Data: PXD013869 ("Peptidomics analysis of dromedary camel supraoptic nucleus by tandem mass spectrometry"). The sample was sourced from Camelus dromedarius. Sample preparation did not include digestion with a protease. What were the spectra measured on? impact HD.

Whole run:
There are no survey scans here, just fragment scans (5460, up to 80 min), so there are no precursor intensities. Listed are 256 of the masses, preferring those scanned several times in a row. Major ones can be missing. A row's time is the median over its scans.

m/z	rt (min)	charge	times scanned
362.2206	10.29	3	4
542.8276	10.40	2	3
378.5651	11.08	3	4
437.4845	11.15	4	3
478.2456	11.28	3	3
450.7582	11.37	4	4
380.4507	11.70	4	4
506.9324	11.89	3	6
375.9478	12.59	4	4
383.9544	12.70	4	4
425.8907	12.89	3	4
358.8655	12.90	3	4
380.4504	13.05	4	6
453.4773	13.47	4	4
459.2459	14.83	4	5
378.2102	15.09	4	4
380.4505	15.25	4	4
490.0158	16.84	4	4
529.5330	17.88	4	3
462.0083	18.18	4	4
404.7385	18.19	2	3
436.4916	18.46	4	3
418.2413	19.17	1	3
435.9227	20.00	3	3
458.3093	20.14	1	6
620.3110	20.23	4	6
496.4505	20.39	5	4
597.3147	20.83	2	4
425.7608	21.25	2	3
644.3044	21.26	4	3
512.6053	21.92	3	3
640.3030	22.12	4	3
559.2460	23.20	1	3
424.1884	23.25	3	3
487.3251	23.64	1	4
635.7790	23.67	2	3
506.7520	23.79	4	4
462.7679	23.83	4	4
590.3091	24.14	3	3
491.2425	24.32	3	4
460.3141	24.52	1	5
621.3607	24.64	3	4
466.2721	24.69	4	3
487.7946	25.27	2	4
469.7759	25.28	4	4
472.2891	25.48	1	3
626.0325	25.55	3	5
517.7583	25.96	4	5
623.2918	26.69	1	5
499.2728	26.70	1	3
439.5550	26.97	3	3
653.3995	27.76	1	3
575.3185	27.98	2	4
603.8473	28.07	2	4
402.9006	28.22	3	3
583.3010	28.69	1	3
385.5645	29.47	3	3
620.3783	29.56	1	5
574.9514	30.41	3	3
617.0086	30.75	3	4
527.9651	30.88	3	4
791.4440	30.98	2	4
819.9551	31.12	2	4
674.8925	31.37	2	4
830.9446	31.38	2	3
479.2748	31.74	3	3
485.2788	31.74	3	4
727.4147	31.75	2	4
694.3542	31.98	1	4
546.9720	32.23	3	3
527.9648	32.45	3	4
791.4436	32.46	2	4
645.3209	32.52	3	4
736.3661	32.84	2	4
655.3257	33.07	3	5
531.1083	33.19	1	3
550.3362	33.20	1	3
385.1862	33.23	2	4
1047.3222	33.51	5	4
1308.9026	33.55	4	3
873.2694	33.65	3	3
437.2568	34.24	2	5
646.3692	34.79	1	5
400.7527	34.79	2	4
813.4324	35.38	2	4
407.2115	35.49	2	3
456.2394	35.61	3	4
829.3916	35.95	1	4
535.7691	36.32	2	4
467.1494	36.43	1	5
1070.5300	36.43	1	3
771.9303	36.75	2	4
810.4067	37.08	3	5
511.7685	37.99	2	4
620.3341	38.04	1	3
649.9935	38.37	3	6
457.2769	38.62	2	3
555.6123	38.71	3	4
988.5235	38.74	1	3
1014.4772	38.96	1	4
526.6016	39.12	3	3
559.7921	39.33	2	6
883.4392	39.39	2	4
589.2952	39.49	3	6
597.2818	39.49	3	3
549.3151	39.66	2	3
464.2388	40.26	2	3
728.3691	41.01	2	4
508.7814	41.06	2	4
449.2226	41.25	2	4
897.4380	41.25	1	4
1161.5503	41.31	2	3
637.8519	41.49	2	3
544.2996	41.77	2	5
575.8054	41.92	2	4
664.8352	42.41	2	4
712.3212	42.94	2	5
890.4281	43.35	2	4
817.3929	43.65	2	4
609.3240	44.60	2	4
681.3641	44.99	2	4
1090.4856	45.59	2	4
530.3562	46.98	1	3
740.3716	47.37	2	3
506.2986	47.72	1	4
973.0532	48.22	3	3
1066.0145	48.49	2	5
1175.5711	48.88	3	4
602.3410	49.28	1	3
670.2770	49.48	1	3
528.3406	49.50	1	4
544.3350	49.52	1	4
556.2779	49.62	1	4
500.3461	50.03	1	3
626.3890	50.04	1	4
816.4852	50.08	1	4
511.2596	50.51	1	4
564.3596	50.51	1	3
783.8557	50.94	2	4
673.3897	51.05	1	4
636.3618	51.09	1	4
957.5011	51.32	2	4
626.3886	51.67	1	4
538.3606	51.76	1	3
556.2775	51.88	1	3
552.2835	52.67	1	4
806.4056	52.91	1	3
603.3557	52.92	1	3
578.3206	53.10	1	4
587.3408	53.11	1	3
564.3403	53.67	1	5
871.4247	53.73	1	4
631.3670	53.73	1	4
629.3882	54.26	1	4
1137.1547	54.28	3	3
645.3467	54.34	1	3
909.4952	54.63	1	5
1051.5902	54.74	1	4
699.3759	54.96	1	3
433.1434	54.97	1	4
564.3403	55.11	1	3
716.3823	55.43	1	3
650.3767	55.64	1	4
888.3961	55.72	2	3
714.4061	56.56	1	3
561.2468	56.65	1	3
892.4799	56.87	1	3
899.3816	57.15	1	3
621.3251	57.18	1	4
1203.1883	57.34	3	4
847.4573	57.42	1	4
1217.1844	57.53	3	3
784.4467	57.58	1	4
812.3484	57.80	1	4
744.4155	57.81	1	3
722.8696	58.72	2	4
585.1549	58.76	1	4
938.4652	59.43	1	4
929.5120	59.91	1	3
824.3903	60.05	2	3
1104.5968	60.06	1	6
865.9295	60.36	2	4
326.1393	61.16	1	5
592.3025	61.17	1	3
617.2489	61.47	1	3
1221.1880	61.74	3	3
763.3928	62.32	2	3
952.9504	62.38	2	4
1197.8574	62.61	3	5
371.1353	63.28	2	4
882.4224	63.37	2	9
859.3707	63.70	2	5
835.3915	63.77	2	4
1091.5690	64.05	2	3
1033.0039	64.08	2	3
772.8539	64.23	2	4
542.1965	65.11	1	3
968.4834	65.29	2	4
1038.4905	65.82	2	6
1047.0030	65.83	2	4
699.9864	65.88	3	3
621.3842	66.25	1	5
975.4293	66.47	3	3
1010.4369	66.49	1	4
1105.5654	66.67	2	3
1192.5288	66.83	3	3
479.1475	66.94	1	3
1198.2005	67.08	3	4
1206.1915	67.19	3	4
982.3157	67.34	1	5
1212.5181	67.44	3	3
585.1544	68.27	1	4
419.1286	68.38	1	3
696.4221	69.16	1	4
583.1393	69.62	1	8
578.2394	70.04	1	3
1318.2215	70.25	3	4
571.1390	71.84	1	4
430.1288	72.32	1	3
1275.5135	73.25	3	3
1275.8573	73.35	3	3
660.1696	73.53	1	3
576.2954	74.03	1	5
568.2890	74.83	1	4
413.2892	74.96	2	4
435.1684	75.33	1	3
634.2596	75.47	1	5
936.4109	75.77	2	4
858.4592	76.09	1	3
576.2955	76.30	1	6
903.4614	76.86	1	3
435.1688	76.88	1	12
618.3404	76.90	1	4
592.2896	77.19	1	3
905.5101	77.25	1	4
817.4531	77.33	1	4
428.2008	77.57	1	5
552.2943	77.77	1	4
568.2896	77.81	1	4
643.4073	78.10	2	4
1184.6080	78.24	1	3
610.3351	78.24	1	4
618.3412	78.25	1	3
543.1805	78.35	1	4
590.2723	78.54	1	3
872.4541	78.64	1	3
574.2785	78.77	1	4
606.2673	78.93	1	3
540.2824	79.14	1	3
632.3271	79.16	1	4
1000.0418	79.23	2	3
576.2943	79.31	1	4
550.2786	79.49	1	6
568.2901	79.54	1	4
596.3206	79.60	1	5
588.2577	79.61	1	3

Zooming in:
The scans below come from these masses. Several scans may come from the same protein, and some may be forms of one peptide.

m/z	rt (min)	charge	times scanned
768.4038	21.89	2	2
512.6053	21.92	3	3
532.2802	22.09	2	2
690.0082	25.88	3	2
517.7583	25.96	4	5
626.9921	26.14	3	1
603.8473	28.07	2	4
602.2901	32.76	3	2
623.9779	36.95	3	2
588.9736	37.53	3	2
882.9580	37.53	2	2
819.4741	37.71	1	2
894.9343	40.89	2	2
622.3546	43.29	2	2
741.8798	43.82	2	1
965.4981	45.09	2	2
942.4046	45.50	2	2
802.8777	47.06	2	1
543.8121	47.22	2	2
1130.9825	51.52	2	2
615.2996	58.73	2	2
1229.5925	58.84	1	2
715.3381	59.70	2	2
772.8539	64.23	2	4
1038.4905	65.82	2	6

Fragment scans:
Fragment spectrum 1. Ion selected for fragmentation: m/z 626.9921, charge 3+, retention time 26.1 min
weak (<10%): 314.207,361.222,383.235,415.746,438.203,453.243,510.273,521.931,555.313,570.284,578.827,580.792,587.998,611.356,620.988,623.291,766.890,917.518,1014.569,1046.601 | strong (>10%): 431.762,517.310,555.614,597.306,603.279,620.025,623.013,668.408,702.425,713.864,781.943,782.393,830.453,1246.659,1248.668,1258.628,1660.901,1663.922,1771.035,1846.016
Interpreted peaks: 713.864 (y13^2), 782.393 (y14^2 +H), 521.931 (y14^3), 555.614 (y15^3 +T), 453.243 (b4), 510.273 (b5 +G), 597.306 (b6 +S), 766.890 (b14^2), 620.988 (precursor-18^3)
Matches: {"TLTHGSVVSTRTYEKEA": "90%"}

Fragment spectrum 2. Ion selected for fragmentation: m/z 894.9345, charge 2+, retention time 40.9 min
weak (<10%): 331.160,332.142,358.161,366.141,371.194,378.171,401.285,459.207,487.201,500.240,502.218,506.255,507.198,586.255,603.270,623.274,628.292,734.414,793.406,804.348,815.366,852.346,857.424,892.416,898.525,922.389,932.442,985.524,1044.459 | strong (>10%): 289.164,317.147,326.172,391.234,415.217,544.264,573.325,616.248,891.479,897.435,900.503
Interpreted peaks: 415.217 (y4), 544.264 (y5 +E), 804.348 (y7 +EM), 932.442 (y8 +K), 358.161 (b3 +IED), 487.201 (b4 +E), 616.248 (b5 +E), 857.424 (b7 +KL), 985.524 (b8 +K), 459.207 (a4), 326.172 (EPV internal), 502.218 (DEEK internal)
Matches: {"IEDEEKLKEMEPVEA": "99%"}

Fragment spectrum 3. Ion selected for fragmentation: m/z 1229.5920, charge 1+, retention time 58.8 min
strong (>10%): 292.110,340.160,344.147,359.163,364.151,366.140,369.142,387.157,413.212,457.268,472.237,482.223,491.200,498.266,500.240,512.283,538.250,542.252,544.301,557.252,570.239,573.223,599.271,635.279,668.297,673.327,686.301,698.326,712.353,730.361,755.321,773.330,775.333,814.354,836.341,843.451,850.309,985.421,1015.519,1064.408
Interpreted peaks: 457.268 (y4), 544.301 (y5 +S), 673.327 (y6 +E), 730.361 (y7 +G), 843.451 (y8 +L), 387.157 (b4), 500.240 (b5 +L), 557.252 (b6 +G), 686.301 (b7 +E), 773.330 (b8 +S), 985.421 (b10 +PD), 712.353 (y7-18), 668.297 (b7-18), 755.321 (b8-18)
Matches: {"EDAALGESPDLL": "99%"}

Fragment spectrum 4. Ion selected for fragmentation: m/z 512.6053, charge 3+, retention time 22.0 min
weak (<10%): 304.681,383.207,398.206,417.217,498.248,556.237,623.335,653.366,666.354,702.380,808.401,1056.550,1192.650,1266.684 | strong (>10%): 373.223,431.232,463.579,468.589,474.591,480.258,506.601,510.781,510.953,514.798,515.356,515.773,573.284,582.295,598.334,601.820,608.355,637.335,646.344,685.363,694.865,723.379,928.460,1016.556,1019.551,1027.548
Interpreted peaks: 383.207 (y3 +LHN), 480.258 (y4 +P), 608.355 (y5 +K), 304.681 (y5^2), 723.379 (y6 +D), 498.248 (y9^2 +GSQ), 582.295 (y11^2 +PA), 646.344 (y12^2 +K), 431.232 (y12^3), 694.865 (y13^2 +P), 463.579 (y13^3), 373.223 (b3 +FPK), 598.334 (b6 +PAG), 685.363 (b7 +S), 928.460 (b9 +QD), 1056.550 (b10 +K), 1266.684 (b12 +PL), 702.380 (b13^2 +H), 417.217 (y7-18^2), 573.284 (y11-18^2), 637.335 (y12-18^2), 398.206 (b8-18^2), 506.601 (precursor-18^3), 556.237 (PAGSQD internal)
Matches: {"FPKPAGSQDKPLHN": "99%"}

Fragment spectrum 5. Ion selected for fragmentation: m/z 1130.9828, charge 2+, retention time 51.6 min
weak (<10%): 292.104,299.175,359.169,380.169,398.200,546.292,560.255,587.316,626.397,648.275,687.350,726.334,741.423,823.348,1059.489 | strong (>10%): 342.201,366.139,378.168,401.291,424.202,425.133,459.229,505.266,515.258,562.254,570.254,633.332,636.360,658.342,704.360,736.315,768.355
Interpreted peaks: 398.200 (y3 +HEL), 570.254 (y5 +GD), 768.355 (y7 +PT), 1059.489 (y10 +SGF), 378.168 (b3 +YVD), 562.254 (b5 +PS), 736.315 (b7 +SS), 823.348 (b8 +S)
Matches: {"YVDPSSSSSYESGFPTGDHEL": "90%"}

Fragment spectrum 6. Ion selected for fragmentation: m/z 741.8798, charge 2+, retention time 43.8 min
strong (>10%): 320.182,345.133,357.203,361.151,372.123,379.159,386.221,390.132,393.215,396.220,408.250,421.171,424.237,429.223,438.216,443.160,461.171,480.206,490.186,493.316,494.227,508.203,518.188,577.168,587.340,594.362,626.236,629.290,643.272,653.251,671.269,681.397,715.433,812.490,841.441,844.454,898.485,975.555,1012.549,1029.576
Interpreted peaks: 320.182 (y3 +TSL), 587.340 (y6 +PAV), 715.433 (y7 +K), 812.490 (y8 +P), 975.555 (y9 +Y), 379.159 (b3 +YSQ), 508.203 (b4 +E), 671.269 (b5 +Y), 361.151 (b3-18), 490.186 (b4-18), 653.251 (b5-18), 480.206 (a4), 643.272 (a5), 421.171 (QEY internal), 493.316 (PKPAV internal), 594.362 (PKPAVT internal)
Matches: {"YSQEYPKPAVTSL": "99%"}

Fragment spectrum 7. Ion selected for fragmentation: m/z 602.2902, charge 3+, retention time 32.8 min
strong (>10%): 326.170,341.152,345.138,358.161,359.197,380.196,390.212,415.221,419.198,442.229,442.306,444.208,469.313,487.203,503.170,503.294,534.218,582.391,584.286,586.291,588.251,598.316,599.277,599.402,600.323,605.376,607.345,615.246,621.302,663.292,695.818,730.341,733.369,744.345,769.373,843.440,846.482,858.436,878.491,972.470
Compared with scan 2, this peptide measures about 15.99 Da heavier. The peaks in common include scan 2's b3, b4 and y4.
Interpreted peaks: 415.221 (y4), 358.161 (b3 +IED), 487.203 (b4 +E), 744.345 (b6 +EK), 695.818 (b11^2), 326.170 (EPV internal)
Matches: {"IEDEEKLKEM(ox)EPVEA": "90%"}

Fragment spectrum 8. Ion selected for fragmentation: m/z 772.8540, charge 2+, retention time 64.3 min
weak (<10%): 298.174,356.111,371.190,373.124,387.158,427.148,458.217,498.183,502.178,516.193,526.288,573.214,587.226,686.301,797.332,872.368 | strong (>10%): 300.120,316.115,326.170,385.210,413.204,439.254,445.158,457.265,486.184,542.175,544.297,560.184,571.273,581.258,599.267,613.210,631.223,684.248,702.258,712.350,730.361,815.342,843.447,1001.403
Compared with scan 3, this peptide measures about 315.11 Da heavier. The peaks in common include scan 3's y4, y5, y7 and y8. Shifted by that mass: scan 3's b4 to 702.258 (b7 here), b5 to 815.342 (b8 here), b6 to 872.368 (b9 here), b7 to 1001.403 (b10 here).
Interpreted peaks: 457.265 (y4), 544.297 (y5 +S), 730.361 (y7 +GE), 843.447 (y8 +L), 316.115 (b3 +DAE), 445.158 (b4 +E), 560.184 (b5 +D), 631.223 (b6 +A), 702.258 (b7 +A), 815.342 (b8 +L), 872.368 (b9 +G), 1001.403 (b10 +E), 439.254 (y4-18), 526.288 (y5-18), 712.350 (y7-18), 427.148 (b4-18), 542.175 (b5-18), 613.210 (b6-18), 684.248 (b7-18), 797.332 (b8-18), 300.120 (SPD internal), 326.170 (PDL internal), 371.190 (DAAL internal), 413.204 (SPDL internal)
Matches: {"DAEEDAALGESPDLL": "99%"}

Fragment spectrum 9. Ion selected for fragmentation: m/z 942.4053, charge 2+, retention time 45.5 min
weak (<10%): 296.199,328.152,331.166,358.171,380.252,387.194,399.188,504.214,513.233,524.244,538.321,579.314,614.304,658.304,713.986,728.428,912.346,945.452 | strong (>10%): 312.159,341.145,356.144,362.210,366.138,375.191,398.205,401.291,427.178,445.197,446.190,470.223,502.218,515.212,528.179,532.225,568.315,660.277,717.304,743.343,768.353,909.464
Compared with scan 5, this peptide measures about 377.15 Da lighter. Recurring here: that scan's y3 and y7. Moved by the same mass: that scan's b8 to 446.190 (b5 here).
Interpreted peaks: 398.205 (y3 +HEL), 513.233 (y4 +D), 768.353 (y7 +PTG), 446.190 (b5), 341.145 (b4-18), 515.212 (b6-18)
Matches: {"PSSSSSYESGFPTGDHEL": "90%"}

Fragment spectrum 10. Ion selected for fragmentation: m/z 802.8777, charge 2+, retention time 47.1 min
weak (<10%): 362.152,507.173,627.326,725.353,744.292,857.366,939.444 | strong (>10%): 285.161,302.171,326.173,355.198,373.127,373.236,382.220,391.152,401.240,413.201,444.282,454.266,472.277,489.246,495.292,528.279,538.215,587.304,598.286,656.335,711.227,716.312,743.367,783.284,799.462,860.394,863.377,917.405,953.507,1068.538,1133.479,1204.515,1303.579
Interpreted peaks: 598.286 (y5), 917.405 (y8 +GDF), 1133.479 (y10 +DT), 1204.515 (y11 +A), 1303.579 (y12 +V), 302.171 (b3 +TTV), 401.240 (b4 +V), 472.277 (b5 +A), 587.304 (b6 +D), 860.394 (b9 +TGD), 454.266 (b5-18), 444.282 (a5)
Matches: {"TTVVADTGDFHAIEE": "99%"}

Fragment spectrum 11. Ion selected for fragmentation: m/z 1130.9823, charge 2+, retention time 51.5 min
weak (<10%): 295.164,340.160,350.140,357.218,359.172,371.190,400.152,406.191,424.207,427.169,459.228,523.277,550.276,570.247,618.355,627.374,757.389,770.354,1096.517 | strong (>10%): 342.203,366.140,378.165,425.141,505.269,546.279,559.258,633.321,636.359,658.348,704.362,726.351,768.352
Same precursor as scan 5 and at about the same time. Recurring here: scan 5's b3, y5 and y7.
Interpreted peaks: 570.247 (y5), 768.352 (y7 +PT), 378.165 (b3 +YVD)
Matches: {"YVDPSSSSSYESGFPTGDHEL": "60%"}

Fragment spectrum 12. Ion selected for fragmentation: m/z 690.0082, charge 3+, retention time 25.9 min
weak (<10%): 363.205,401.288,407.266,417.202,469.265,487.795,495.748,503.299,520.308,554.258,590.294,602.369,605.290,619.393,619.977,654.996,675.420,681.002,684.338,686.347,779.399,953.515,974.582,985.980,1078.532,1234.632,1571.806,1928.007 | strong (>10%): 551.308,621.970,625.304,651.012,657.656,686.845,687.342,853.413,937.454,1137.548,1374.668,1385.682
Interpreted peaks: 417.202 (y4), 554.258 (y5 +H), 1078.532 (y10), 1234.632 (y11 +R), 853.413 (y15^2), 937.454 (y17^2 +PA), 625.304 (y17^3), 985.980 (y18^2 +P), 657.656 (y18^3), 363.205 (b4), 495.748 (b9^2), 684.338 (precursor-17^3)
Matches: {"PPPAPMQDRSPSPRHPDVS": "90%"}

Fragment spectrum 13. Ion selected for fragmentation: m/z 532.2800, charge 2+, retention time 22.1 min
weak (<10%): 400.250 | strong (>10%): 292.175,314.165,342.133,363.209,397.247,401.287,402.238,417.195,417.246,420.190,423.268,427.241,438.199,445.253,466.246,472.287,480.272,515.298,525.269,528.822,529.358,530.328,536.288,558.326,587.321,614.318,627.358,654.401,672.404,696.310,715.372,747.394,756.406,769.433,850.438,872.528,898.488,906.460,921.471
Interpreted peaks: 850.438 (y7), 921.471 (y8 +A), 427.241 (b5), 654.401 (b7 +VK), 769.433 (b8 +D), 898.488 (b9 +E)
Matches: {"AAAGRVKDEF": "90%"}

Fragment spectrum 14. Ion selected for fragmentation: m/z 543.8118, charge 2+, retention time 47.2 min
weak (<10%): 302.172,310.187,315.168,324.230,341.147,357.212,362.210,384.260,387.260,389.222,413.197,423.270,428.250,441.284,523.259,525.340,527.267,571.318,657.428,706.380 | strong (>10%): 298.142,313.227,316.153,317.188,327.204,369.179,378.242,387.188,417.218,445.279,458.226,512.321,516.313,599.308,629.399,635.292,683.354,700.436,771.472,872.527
Interpreted peaks: 317.188 (y3 +QGL), 445.279 (y4 +K), 516.313 (y5 +A), 629.399 (y6 +L), 700.436 (y7 +A), 771.472 (y8 +A), 872.527 (y9 +T), 316.153 (b3 +DVT), 387.188 (b4 +A), 458.226 (b5 +A), 571.318 (b6 +L), 428.250 (y4-17), 298.142 (b3-18), 369.179 (b4-18), 313.227 (LAK internal), 327.204 (AALA internal), 357.212 (TAAL internal), 384.260 (ALAK internal), 441.284 (LAKQ internal)
Matches: {"DVTAALAKQGL": "99%"}

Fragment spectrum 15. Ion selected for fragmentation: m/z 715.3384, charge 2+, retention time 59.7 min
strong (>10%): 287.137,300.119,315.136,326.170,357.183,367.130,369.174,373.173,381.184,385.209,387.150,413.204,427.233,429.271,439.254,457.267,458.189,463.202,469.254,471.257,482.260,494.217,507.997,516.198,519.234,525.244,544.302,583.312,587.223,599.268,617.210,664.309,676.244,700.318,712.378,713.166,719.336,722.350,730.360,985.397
Relative to scan 8, this peptide measures about 115.03 Da lighter. Shared peaks include that scan's y4, y5 and y7. Moved by the same mass: that scan's b6 to 516.198 (b5 here), b7 to 587.223 (b6 here), b8 to 700.318 (b7 here).
Interpreted peaks: 457.267 (y4), 544.302 (y5 +S), 730.360 (y7 +GE), 516.198 (b5), 587.223 (b6 +A), 700.318 (b7 +L), 439.254 (y4-18)
Matches: {"AEEDAALGESPDLL": "90%"}

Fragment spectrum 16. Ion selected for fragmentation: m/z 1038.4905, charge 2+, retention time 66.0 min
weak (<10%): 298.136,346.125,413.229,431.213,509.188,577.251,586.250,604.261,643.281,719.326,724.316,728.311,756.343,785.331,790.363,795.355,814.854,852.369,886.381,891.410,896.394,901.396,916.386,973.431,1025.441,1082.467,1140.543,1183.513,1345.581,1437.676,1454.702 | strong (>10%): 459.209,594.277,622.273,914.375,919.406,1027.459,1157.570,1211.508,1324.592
Interpreted peaks: 1157.570 (y11), 1454.702 (y14 +PAE), 346.125 (b3 +TDE), 459.209 (b4 +L), 622.273 (b5 +Y), 719.326 (b6 +P), 790.363 (b7 +A), 919.406 (b8 +E), 1345.581 (b12), 604.261 (b5-18), 901.396 (b8-18), 431.213 (a4), 594.277 (a5), 891.410 (a8)
Matches: {"TDELYPAEPEAEATEGEIL-(amid)": "90%"}

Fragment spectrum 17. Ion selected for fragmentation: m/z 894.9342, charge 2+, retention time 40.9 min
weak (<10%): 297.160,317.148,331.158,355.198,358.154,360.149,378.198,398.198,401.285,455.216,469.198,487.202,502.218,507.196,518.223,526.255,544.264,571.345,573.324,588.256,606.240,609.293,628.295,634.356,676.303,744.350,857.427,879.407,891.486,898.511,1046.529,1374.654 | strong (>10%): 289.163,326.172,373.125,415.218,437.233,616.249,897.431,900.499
Same precursor as scan 2 and at about the same time. Recurring here: that scan's b3, b4, b5, b7, y4 and y5.
Interpreted peaks: 415.218 (y4), 544.264 (y5 +E), 358.154 (b3 +IED), 487.202 (b4 +E), 616.249 (b5 +E), 744.350 (b6 +K), 857.427 (b7 +L), 1374.654 (b11), 526.255 (y5-18), 469.198 (b4-18), 588.256 (a5), 326.172 (EPV internal), 455.216 (EPVE internal), 502.218 (DEEK internal)
Matches: {"IEDEEKLKEMEPVEA": "99%"}

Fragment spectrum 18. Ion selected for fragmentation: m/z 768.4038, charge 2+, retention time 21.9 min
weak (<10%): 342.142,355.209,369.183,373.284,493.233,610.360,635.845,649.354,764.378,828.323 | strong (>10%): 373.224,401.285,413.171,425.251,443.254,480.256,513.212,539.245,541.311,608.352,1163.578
Same neutral mass as scan 4, at another charge and at about the same time. The peaks in common include scan 4's b3, y4 and y5.
Interpreted peaks: 480.256 (y4), 608.352 (y5 +K), 1163.578 (y11), 373.224 (b3 +FPK), 541.311 (b5 +PA), 355.209 (b3-18)
Matches: {"FPKPAGSQDKPLHN": "90%"}

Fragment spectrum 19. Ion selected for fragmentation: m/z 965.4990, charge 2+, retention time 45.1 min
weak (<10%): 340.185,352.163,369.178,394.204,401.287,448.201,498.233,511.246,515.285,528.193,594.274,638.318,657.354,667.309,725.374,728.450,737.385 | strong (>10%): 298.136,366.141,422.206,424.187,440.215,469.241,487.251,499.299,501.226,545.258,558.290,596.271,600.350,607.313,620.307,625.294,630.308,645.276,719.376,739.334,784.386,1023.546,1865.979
Interpreted peaks: 499.299 (y5), 600.350 (y6 +T), 728.450 (y7 +K), 440.215 (b4), 638.318 (b6 +PT), 737.385 (b7 +V), 422.206 (b4-18), 620.307 (b6-18), 719.376 (b7-18)
Matches: {"(pyro)-QVTQPTVGM(ox)NFKTPRGAV": "90%"}

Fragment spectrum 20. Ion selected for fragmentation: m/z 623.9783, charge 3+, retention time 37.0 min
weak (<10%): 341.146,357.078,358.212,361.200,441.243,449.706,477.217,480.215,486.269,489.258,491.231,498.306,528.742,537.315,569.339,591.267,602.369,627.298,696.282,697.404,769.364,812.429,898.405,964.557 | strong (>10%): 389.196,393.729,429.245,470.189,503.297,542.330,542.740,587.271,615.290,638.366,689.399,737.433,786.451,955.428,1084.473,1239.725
Interpreted peaks: 429.245 (y4), 542.330 (y5 +I), 689.399 (y6 +F), 786.451 (y7 +P), 393.729 (y7^2), 389.196 (b4), 615.290 (b6 +PE), 769.364 (b8 +PG), 898.405 (b9 +E), 449.706 (b9^2), 955.428 (b10 +G), 1084.473 (b11 +E), 542.740 (b11^2), 591.267 (b12^2 +P), 361.200 (a4), 341.146 (PGEG internal), 358.212 (PFI internal), 470.189 (PGEGE internal)
Matches: {"PGPHPEPGEGEPFIPKGQ": "99%"}

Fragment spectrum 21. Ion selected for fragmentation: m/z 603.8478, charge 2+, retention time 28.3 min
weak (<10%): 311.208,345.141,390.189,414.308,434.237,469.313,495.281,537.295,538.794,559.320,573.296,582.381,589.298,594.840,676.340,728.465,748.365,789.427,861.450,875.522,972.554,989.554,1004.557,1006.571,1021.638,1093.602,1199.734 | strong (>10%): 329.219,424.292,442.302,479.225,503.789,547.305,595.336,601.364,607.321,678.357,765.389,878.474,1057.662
Interpreted peaks: 479.225 (y5), 607.321 (y6 +K), 678.357 (y7 +A), 765.389 (y8 +S), 878.474 (y9 +L), 1006.571 (y10 +K), 503.789 (y10^2), 1093.602 (y11 +S), 547.305 (y11^2), 329.219 (b3 +ISK), 442.302 (b4 +L), 728.465 (b7 +SAK), 559.320 (b11^2), 748.365 (y8-17), 861.450 (y9-17), 538.794 (y11-17^2), 311.208 (b3-18), 424.292 (b4-18), 972.554 (b10-17), 414.308 (a4), 594.840 (precursor-18^2), 595.336 (precursor-17^2), 434.237 (SAKF internal)
Matches: {"ISKLSAKFGGQA": "99%"}

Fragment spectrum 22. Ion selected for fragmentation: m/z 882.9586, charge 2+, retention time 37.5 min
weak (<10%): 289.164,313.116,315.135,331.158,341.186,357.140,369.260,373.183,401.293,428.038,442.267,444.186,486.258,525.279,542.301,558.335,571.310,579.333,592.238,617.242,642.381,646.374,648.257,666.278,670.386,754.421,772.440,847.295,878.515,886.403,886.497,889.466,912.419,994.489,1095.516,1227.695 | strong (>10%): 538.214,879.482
Interpreted peaks: 538.214 (y5), 666.278 (y6 +Q), 994.489 (y9 +KSI), 1095.516 (y10 +T), 442.267 (b4), 571.310 (b5 +E), 670.386 (b6 +V), 1227.695 (b11), 648.257 (y6-18), 642.381 (a6), 357.140 (PGSD internal), 486.258 (KEEV internal)
Matches: {"ALKEEVTKSIQPGSDY": "90%"}

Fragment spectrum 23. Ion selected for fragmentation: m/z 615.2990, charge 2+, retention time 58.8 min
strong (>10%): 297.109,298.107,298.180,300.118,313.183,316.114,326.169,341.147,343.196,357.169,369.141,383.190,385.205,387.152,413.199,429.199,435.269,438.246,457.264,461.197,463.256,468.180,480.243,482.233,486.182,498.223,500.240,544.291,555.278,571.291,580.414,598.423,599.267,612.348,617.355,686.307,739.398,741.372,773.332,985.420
Same neutral mass as scan 3, in a different charge state and at about the same time. Shared peaks include that scan's b4, b5, b7, b8, b10, y4 and y5.
Interpreted peaks: 457.264 (y4), 544.291 (y5 +S), 316.114 (b3 +EDA), 387.152 (b4 +A), 500.240 (b5 +L), 686.307 (b7 +GE), 773.332 (b8 +S), 985.420 (b10 +PD), 298.107 (b3-18), 369.141 (b4-18), 482.233 (b5-18), 300.118 (SPD internal), 326.169 (PDL internal)
Matches: {"EDAALGESPDLL": "99%"}

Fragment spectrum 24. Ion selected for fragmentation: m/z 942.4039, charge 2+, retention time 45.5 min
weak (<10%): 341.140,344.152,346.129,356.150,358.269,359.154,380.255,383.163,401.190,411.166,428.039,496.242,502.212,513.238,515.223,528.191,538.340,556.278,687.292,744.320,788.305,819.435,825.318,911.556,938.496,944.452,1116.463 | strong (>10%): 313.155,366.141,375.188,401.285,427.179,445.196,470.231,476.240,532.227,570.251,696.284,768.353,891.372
Relative to scan 5, the neutral mass is about 377.16 Da lighter. Recurring here: that scan's y5 and y7. Moved by the same mass: that scan's b7 to 359.154 (b4 here).
Interpreted peaks: 513.238 (y4), 570.251 (y5 +G), 768.353 (y7 +PT), 359.154 (b4), 696.284 (b7 +SSY), 825.318 (b8 +E), 1116.463 (b11 +SGF), 341.140 (b4-18), 411.166 (TGDH internal)
Matches: {"PSSSSSYESGFPTGDHEL": "90%"}

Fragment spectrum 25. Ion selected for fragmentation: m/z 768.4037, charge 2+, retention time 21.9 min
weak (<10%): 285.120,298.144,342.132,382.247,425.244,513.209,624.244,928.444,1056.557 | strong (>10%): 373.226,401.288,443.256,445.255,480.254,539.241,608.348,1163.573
The same precursor as scan 18 and at about the same time. Recurring here: that scan's b3, y4, y5 and y11.
Interpreted peaks: 480.254 (y4), 608.348 (y5 +K), 1163.573 (y11), 373.226 (b3 +FPK), 928.444 (b9)
Matches: {"FPKPAGSQDKPLHN": "60%"}

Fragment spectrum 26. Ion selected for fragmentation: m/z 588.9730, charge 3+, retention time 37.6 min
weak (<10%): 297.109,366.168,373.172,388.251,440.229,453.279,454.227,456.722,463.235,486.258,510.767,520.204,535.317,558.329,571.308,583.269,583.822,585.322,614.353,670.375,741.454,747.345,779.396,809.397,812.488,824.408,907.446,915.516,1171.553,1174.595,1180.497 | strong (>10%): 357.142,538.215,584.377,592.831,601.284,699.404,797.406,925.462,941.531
The same neutral mass as scan 22, at another charge and at about the same time. Shared peaks include that scan's b5, b6 and y5.
Interpreted peaks: 297.109 (y2 +DY), 538.215 (y5 +PGS), 571.308 (b5), 670.375 (b6 +V), 614.353 (b11^2), 520.204 (y5-18)
Matches: {"ALKEEVTKSIQPGSDY": "90%"}

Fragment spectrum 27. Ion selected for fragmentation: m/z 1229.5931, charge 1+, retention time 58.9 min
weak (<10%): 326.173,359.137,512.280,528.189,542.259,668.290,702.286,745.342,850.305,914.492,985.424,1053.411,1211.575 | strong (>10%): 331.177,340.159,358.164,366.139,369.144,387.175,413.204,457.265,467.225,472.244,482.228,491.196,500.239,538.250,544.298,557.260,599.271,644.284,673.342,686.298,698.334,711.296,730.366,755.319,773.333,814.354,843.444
Same precursor as scan 3 and at about the same time. The peaks in common include scan 3's b7, b8, b10, y4, y5, y6, y7 and y8.
Interpreted peaks: 457.265 (y4), 544.298 (y5 +S), 673.342 (y6 +E), 730.366 (y7 +G), 843.444 (y8 +L), 914.492 (y9 +A), 500.239 (b5), 557.260 (b6 +G), 686.298 (b7 +E), 773.333 (b8 +S), 985.424 (b10 +PD), 668.290 (b7-18), 755.319 (b8-18), 472.244 (a5), 745.342 (a8), 1211.575 (precursor-18), 326.173 (PDL internal), 413.204 (SPDL internal)
Matches: {"EDAALGESPDLL": "99%"}

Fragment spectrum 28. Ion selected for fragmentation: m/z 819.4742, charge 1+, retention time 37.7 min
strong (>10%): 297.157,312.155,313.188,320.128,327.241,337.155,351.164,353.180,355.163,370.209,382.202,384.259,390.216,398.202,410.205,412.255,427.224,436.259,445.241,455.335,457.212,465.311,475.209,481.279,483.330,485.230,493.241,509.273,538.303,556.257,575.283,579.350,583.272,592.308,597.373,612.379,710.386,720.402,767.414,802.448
Interpreted peaks: 337.155 (y3 +NGF), 493.241 (y5 +GV), 592.308 (y6 +V), 720.402 (y7 +K), 327.241 (b3 +VKV), 384.259 (b4 +G), 483.330 (b5 +V), 597.373 (b6 +N), 575.283 (y6-17), 465.311 (b5-18), 579.350 (b6-18), 455.335 (a5), 802.448 (precursor-17), 370.209 (VGVN internal)
Matches: {"VKVGVNGF": "99%"}

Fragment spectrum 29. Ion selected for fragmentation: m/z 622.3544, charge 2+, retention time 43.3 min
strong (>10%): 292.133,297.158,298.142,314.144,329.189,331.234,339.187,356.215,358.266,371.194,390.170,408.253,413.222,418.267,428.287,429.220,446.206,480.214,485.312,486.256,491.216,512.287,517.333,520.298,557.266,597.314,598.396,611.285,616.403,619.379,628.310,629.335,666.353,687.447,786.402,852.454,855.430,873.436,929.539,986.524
Interpreted peaks: 331.234 (y3 +KLA), 418.267 (y4 +S), 517.333 (y5 +V), 616.403 (y6 +V), 687.447 (y7 +A), 408.253 (y8^2 +Q), 929.539 (y9 +N), 557.266 (b5), 628.310 (b6 +A), 598.396 (y6-18), 297.158 (b3-18), 298.142 (b3-17), 611.285 (b6-17), 512.287 (b10-18^2), 314.144 (NQA internal), 428.287 (VSKL internal)
Matches: {"NSLNQAVVSKLA": "99%"}

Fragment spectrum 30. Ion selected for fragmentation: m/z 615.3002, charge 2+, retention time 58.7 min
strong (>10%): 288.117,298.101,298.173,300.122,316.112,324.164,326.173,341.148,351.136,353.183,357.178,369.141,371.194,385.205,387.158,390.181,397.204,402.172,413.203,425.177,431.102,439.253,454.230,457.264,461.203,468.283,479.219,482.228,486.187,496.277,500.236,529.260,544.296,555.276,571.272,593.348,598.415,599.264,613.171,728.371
The same neutral mass as scan 27, in a different charge state and at about the same time. Recurring here: scan 27's b5, y4 and y5.
Interpreted peaks: 457.264 (y4), 544.296 (y5 +S), 316.112 (b3 +EDA), 387.158 (b4 +A), 500.236 (b5 +L), 439.253 (y4-18), 298.101 (b3-18), 369.141 (b4-18), 482.228 (b5-18), 288.117 (a3), 371.194 (DAAL internal), 413.203 (SPDL internal)
Matches: {"EDAALGESPDLL": "90%"}

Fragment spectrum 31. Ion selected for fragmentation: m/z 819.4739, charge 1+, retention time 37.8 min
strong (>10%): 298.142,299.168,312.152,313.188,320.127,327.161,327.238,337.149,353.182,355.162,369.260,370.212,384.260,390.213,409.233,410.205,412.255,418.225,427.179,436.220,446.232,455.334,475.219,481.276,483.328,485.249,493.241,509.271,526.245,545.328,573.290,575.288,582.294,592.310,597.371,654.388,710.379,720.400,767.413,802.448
The same precursor as scan 28 and at about the same time. Shared peaks include that scan's b3, b4, b5, b6, y3, y5, y6 and y7.
Interpreted peaks: 337.149 (y3 +NGF), 436.220 (y4 +V), 493.241 (y5 +G), 592.310 (y6 +V), 720.400 (y7 +K), 327.238 (b3 +VKV), 384.260 (b4 +G), 483.328 (b5 +V), 597.371 (b6 +N), 654.388 (b7 +G), 575.288 (y6-17), 455.334 (a5), 802.448 (precursor-17)
Matches: {"VKVGVNGF": "99%"}

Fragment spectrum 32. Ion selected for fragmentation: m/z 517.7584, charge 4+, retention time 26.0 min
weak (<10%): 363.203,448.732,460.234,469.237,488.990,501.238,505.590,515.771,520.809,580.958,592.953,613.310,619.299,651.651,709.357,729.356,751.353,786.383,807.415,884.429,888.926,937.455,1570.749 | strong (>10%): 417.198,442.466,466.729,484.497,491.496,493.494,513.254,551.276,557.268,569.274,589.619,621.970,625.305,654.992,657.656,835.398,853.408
Same neutral mass as scan 12, at another charge and at about the same time. Recurring here: that scan's b4, y4, y15^2, y17^2, y17^3 and y18^3.
Interpreted peaks: 417.198 (y4), 807.415 (y7 +PRH), 853.408 (y15^2), 569.274 (y15^3), 888.926 (y16^2 +A), 592.953 (y16^3), 937.455 (y17^2 +P), 625.305 (y17^3), 657.656 (y18^3 +P), 493.494 (y18^4), 363.203 (b4), 505.590 (b14^3), 551.276 (b15^3 +H), 621.970 (b17^3 +PD), 654.992 (b18^3 +V), 513.254 (precursor-18^4)
Matches: {"PPPAPMQDRSPSPRHPDVS": "99%"}

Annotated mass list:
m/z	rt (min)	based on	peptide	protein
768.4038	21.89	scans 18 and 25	FPKPAGSQDKPLHN	Secretogranin-3 (A0A5N4E2H9)
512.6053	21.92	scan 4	FPKPAGSQDKPLHN	Secretogranin-3 (A0A5N4E2H9)
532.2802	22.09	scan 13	AAAGRVKDEF	Microtubule-associated protein (A0A5N4E6K7)
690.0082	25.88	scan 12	PPPAPMQDRSPSPRHPDVS	Microtubule-associated protein 1B (A0A5N4EDJ0)
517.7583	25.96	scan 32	PPPAPMQDRSPSPRHPDVS	Microtubule-associated protein 1B (A0A5N4EDJ0)
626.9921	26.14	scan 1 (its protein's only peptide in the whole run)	TLTHGSVVSTRTYEKEA	Fatty acid-binding protein (A0A5N4DBU0) (rests on one peptide)
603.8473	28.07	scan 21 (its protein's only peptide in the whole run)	ISKLSAKFGGQA	Hsc70-interacting protein (A0A5N4DHC2) (rests on one peptide)
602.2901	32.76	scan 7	IEDEEKLKEM(ox)EPVEA	Microtubule-associated protein 1B (A0A5N4EDJ0)
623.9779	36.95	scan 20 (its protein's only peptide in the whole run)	PGPHPEPGEGEPFIPKGQ	Sodium/hydrogen exchanger (A0A5N4DB23) (rests on one peptide)
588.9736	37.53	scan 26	ALKEEVTKSIQPGSDY	Microtubule-associated protein (A0A5N4E6K7)
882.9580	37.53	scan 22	ALKEEVTKSIQPGSDY	Microtubule-associated protein (A0A5N4E6K7)
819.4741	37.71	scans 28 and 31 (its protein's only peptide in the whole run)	VKVGVNGF	Glyceraldehyde-3-phosphate dehydrogenase (A0A5N4DNN6) (rests on one peptide)
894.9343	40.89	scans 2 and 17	IEDEEKLKEMEPVEA	Microtubule-associated protein 1B (A0A5N4EDJ0)
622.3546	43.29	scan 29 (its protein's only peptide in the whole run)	NSLNQAVVSKLA	COP9 signalosome complex subunit 2 (A0A5N4E2U2) (rests on one peptide)
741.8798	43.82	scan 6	YSQEYPKPAVTSL	Microtubule-associated protein 1B (A0A5N4EDJ0)
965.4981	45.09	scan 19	(pyro)-QVTQPTVGM(ox)NFKTPRGAV	Small ribosomal subunit protein eS17 (A0A5N4CE56)
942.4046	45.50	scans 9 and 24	PSSSSSYESGFPTGDHEL	Protein lifeguard 2 (A0A5N4DGW6)
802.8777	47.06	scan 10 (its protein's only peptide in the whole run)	TTVVADTGDFHAIEE	Transaldolase (A0A5N4BYK1) (rests on one peptide)
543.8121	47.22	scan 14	DVTAALAKQGL	Microtubule-associated protein (A0A5N4E6K7)
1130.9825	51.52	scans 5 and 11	YVDPSSSSSYESGFPTGDHEL	Protein lifeguard 2 (A0A5N4DGW6)
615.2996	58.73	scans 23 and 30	EDAALGESPDLL	Proenkephalin-A (A0A5N4CBV3)
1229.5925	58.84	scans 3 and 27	EDAALGESPDLL	Proenkephalin-A (A0A5N4CBV3)
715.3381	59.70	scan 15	AEEDAALGESPDLL	Proenkephalin-A (A0A5N4CBV3)
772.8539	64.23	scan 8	DAEEDAALGESPDLL	Proenkephalin-A (A0A5N4CBV3)
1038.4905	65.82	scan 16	TDELYPAEPEAEATEGEIL-(amid)	Proenkephalin-A (A0A5N4CBV3)

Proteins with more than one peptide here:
- Scans 2, 6, 7, 12, 17 and 32: 3 peptides of Microtubule-associated protein 1B (Cadr_000004268, A0A5N4EDJ0). These scans cover residues 806-820, 1115-1127 and 2146-2164 of its 2414 residues.
- Scans 3, 8, 15, 16, 23, 27 and 30: 4 peptides of Proenkephalin-A (Cadr_000027414, A0A5N4CBV3). These scans cover residues 114-132 and 143-157 of its 266 residues.
- Scans 5, 9 and 24: 2 peptides of Protein lifeguard 2 (Cadr_000016870, A0A5N4DGW6). These scans cover residues 68-88 of its 307 residues. Scan 11 may belong here too.
- Scans 13, 14, 22 and 26: 3 peptides of Microtubule-associated protein (Cadr_000007145, A0A5N4E6K7). These scans cover residues 502-517, 846-855 and 1727-1737 of its 1737 residues.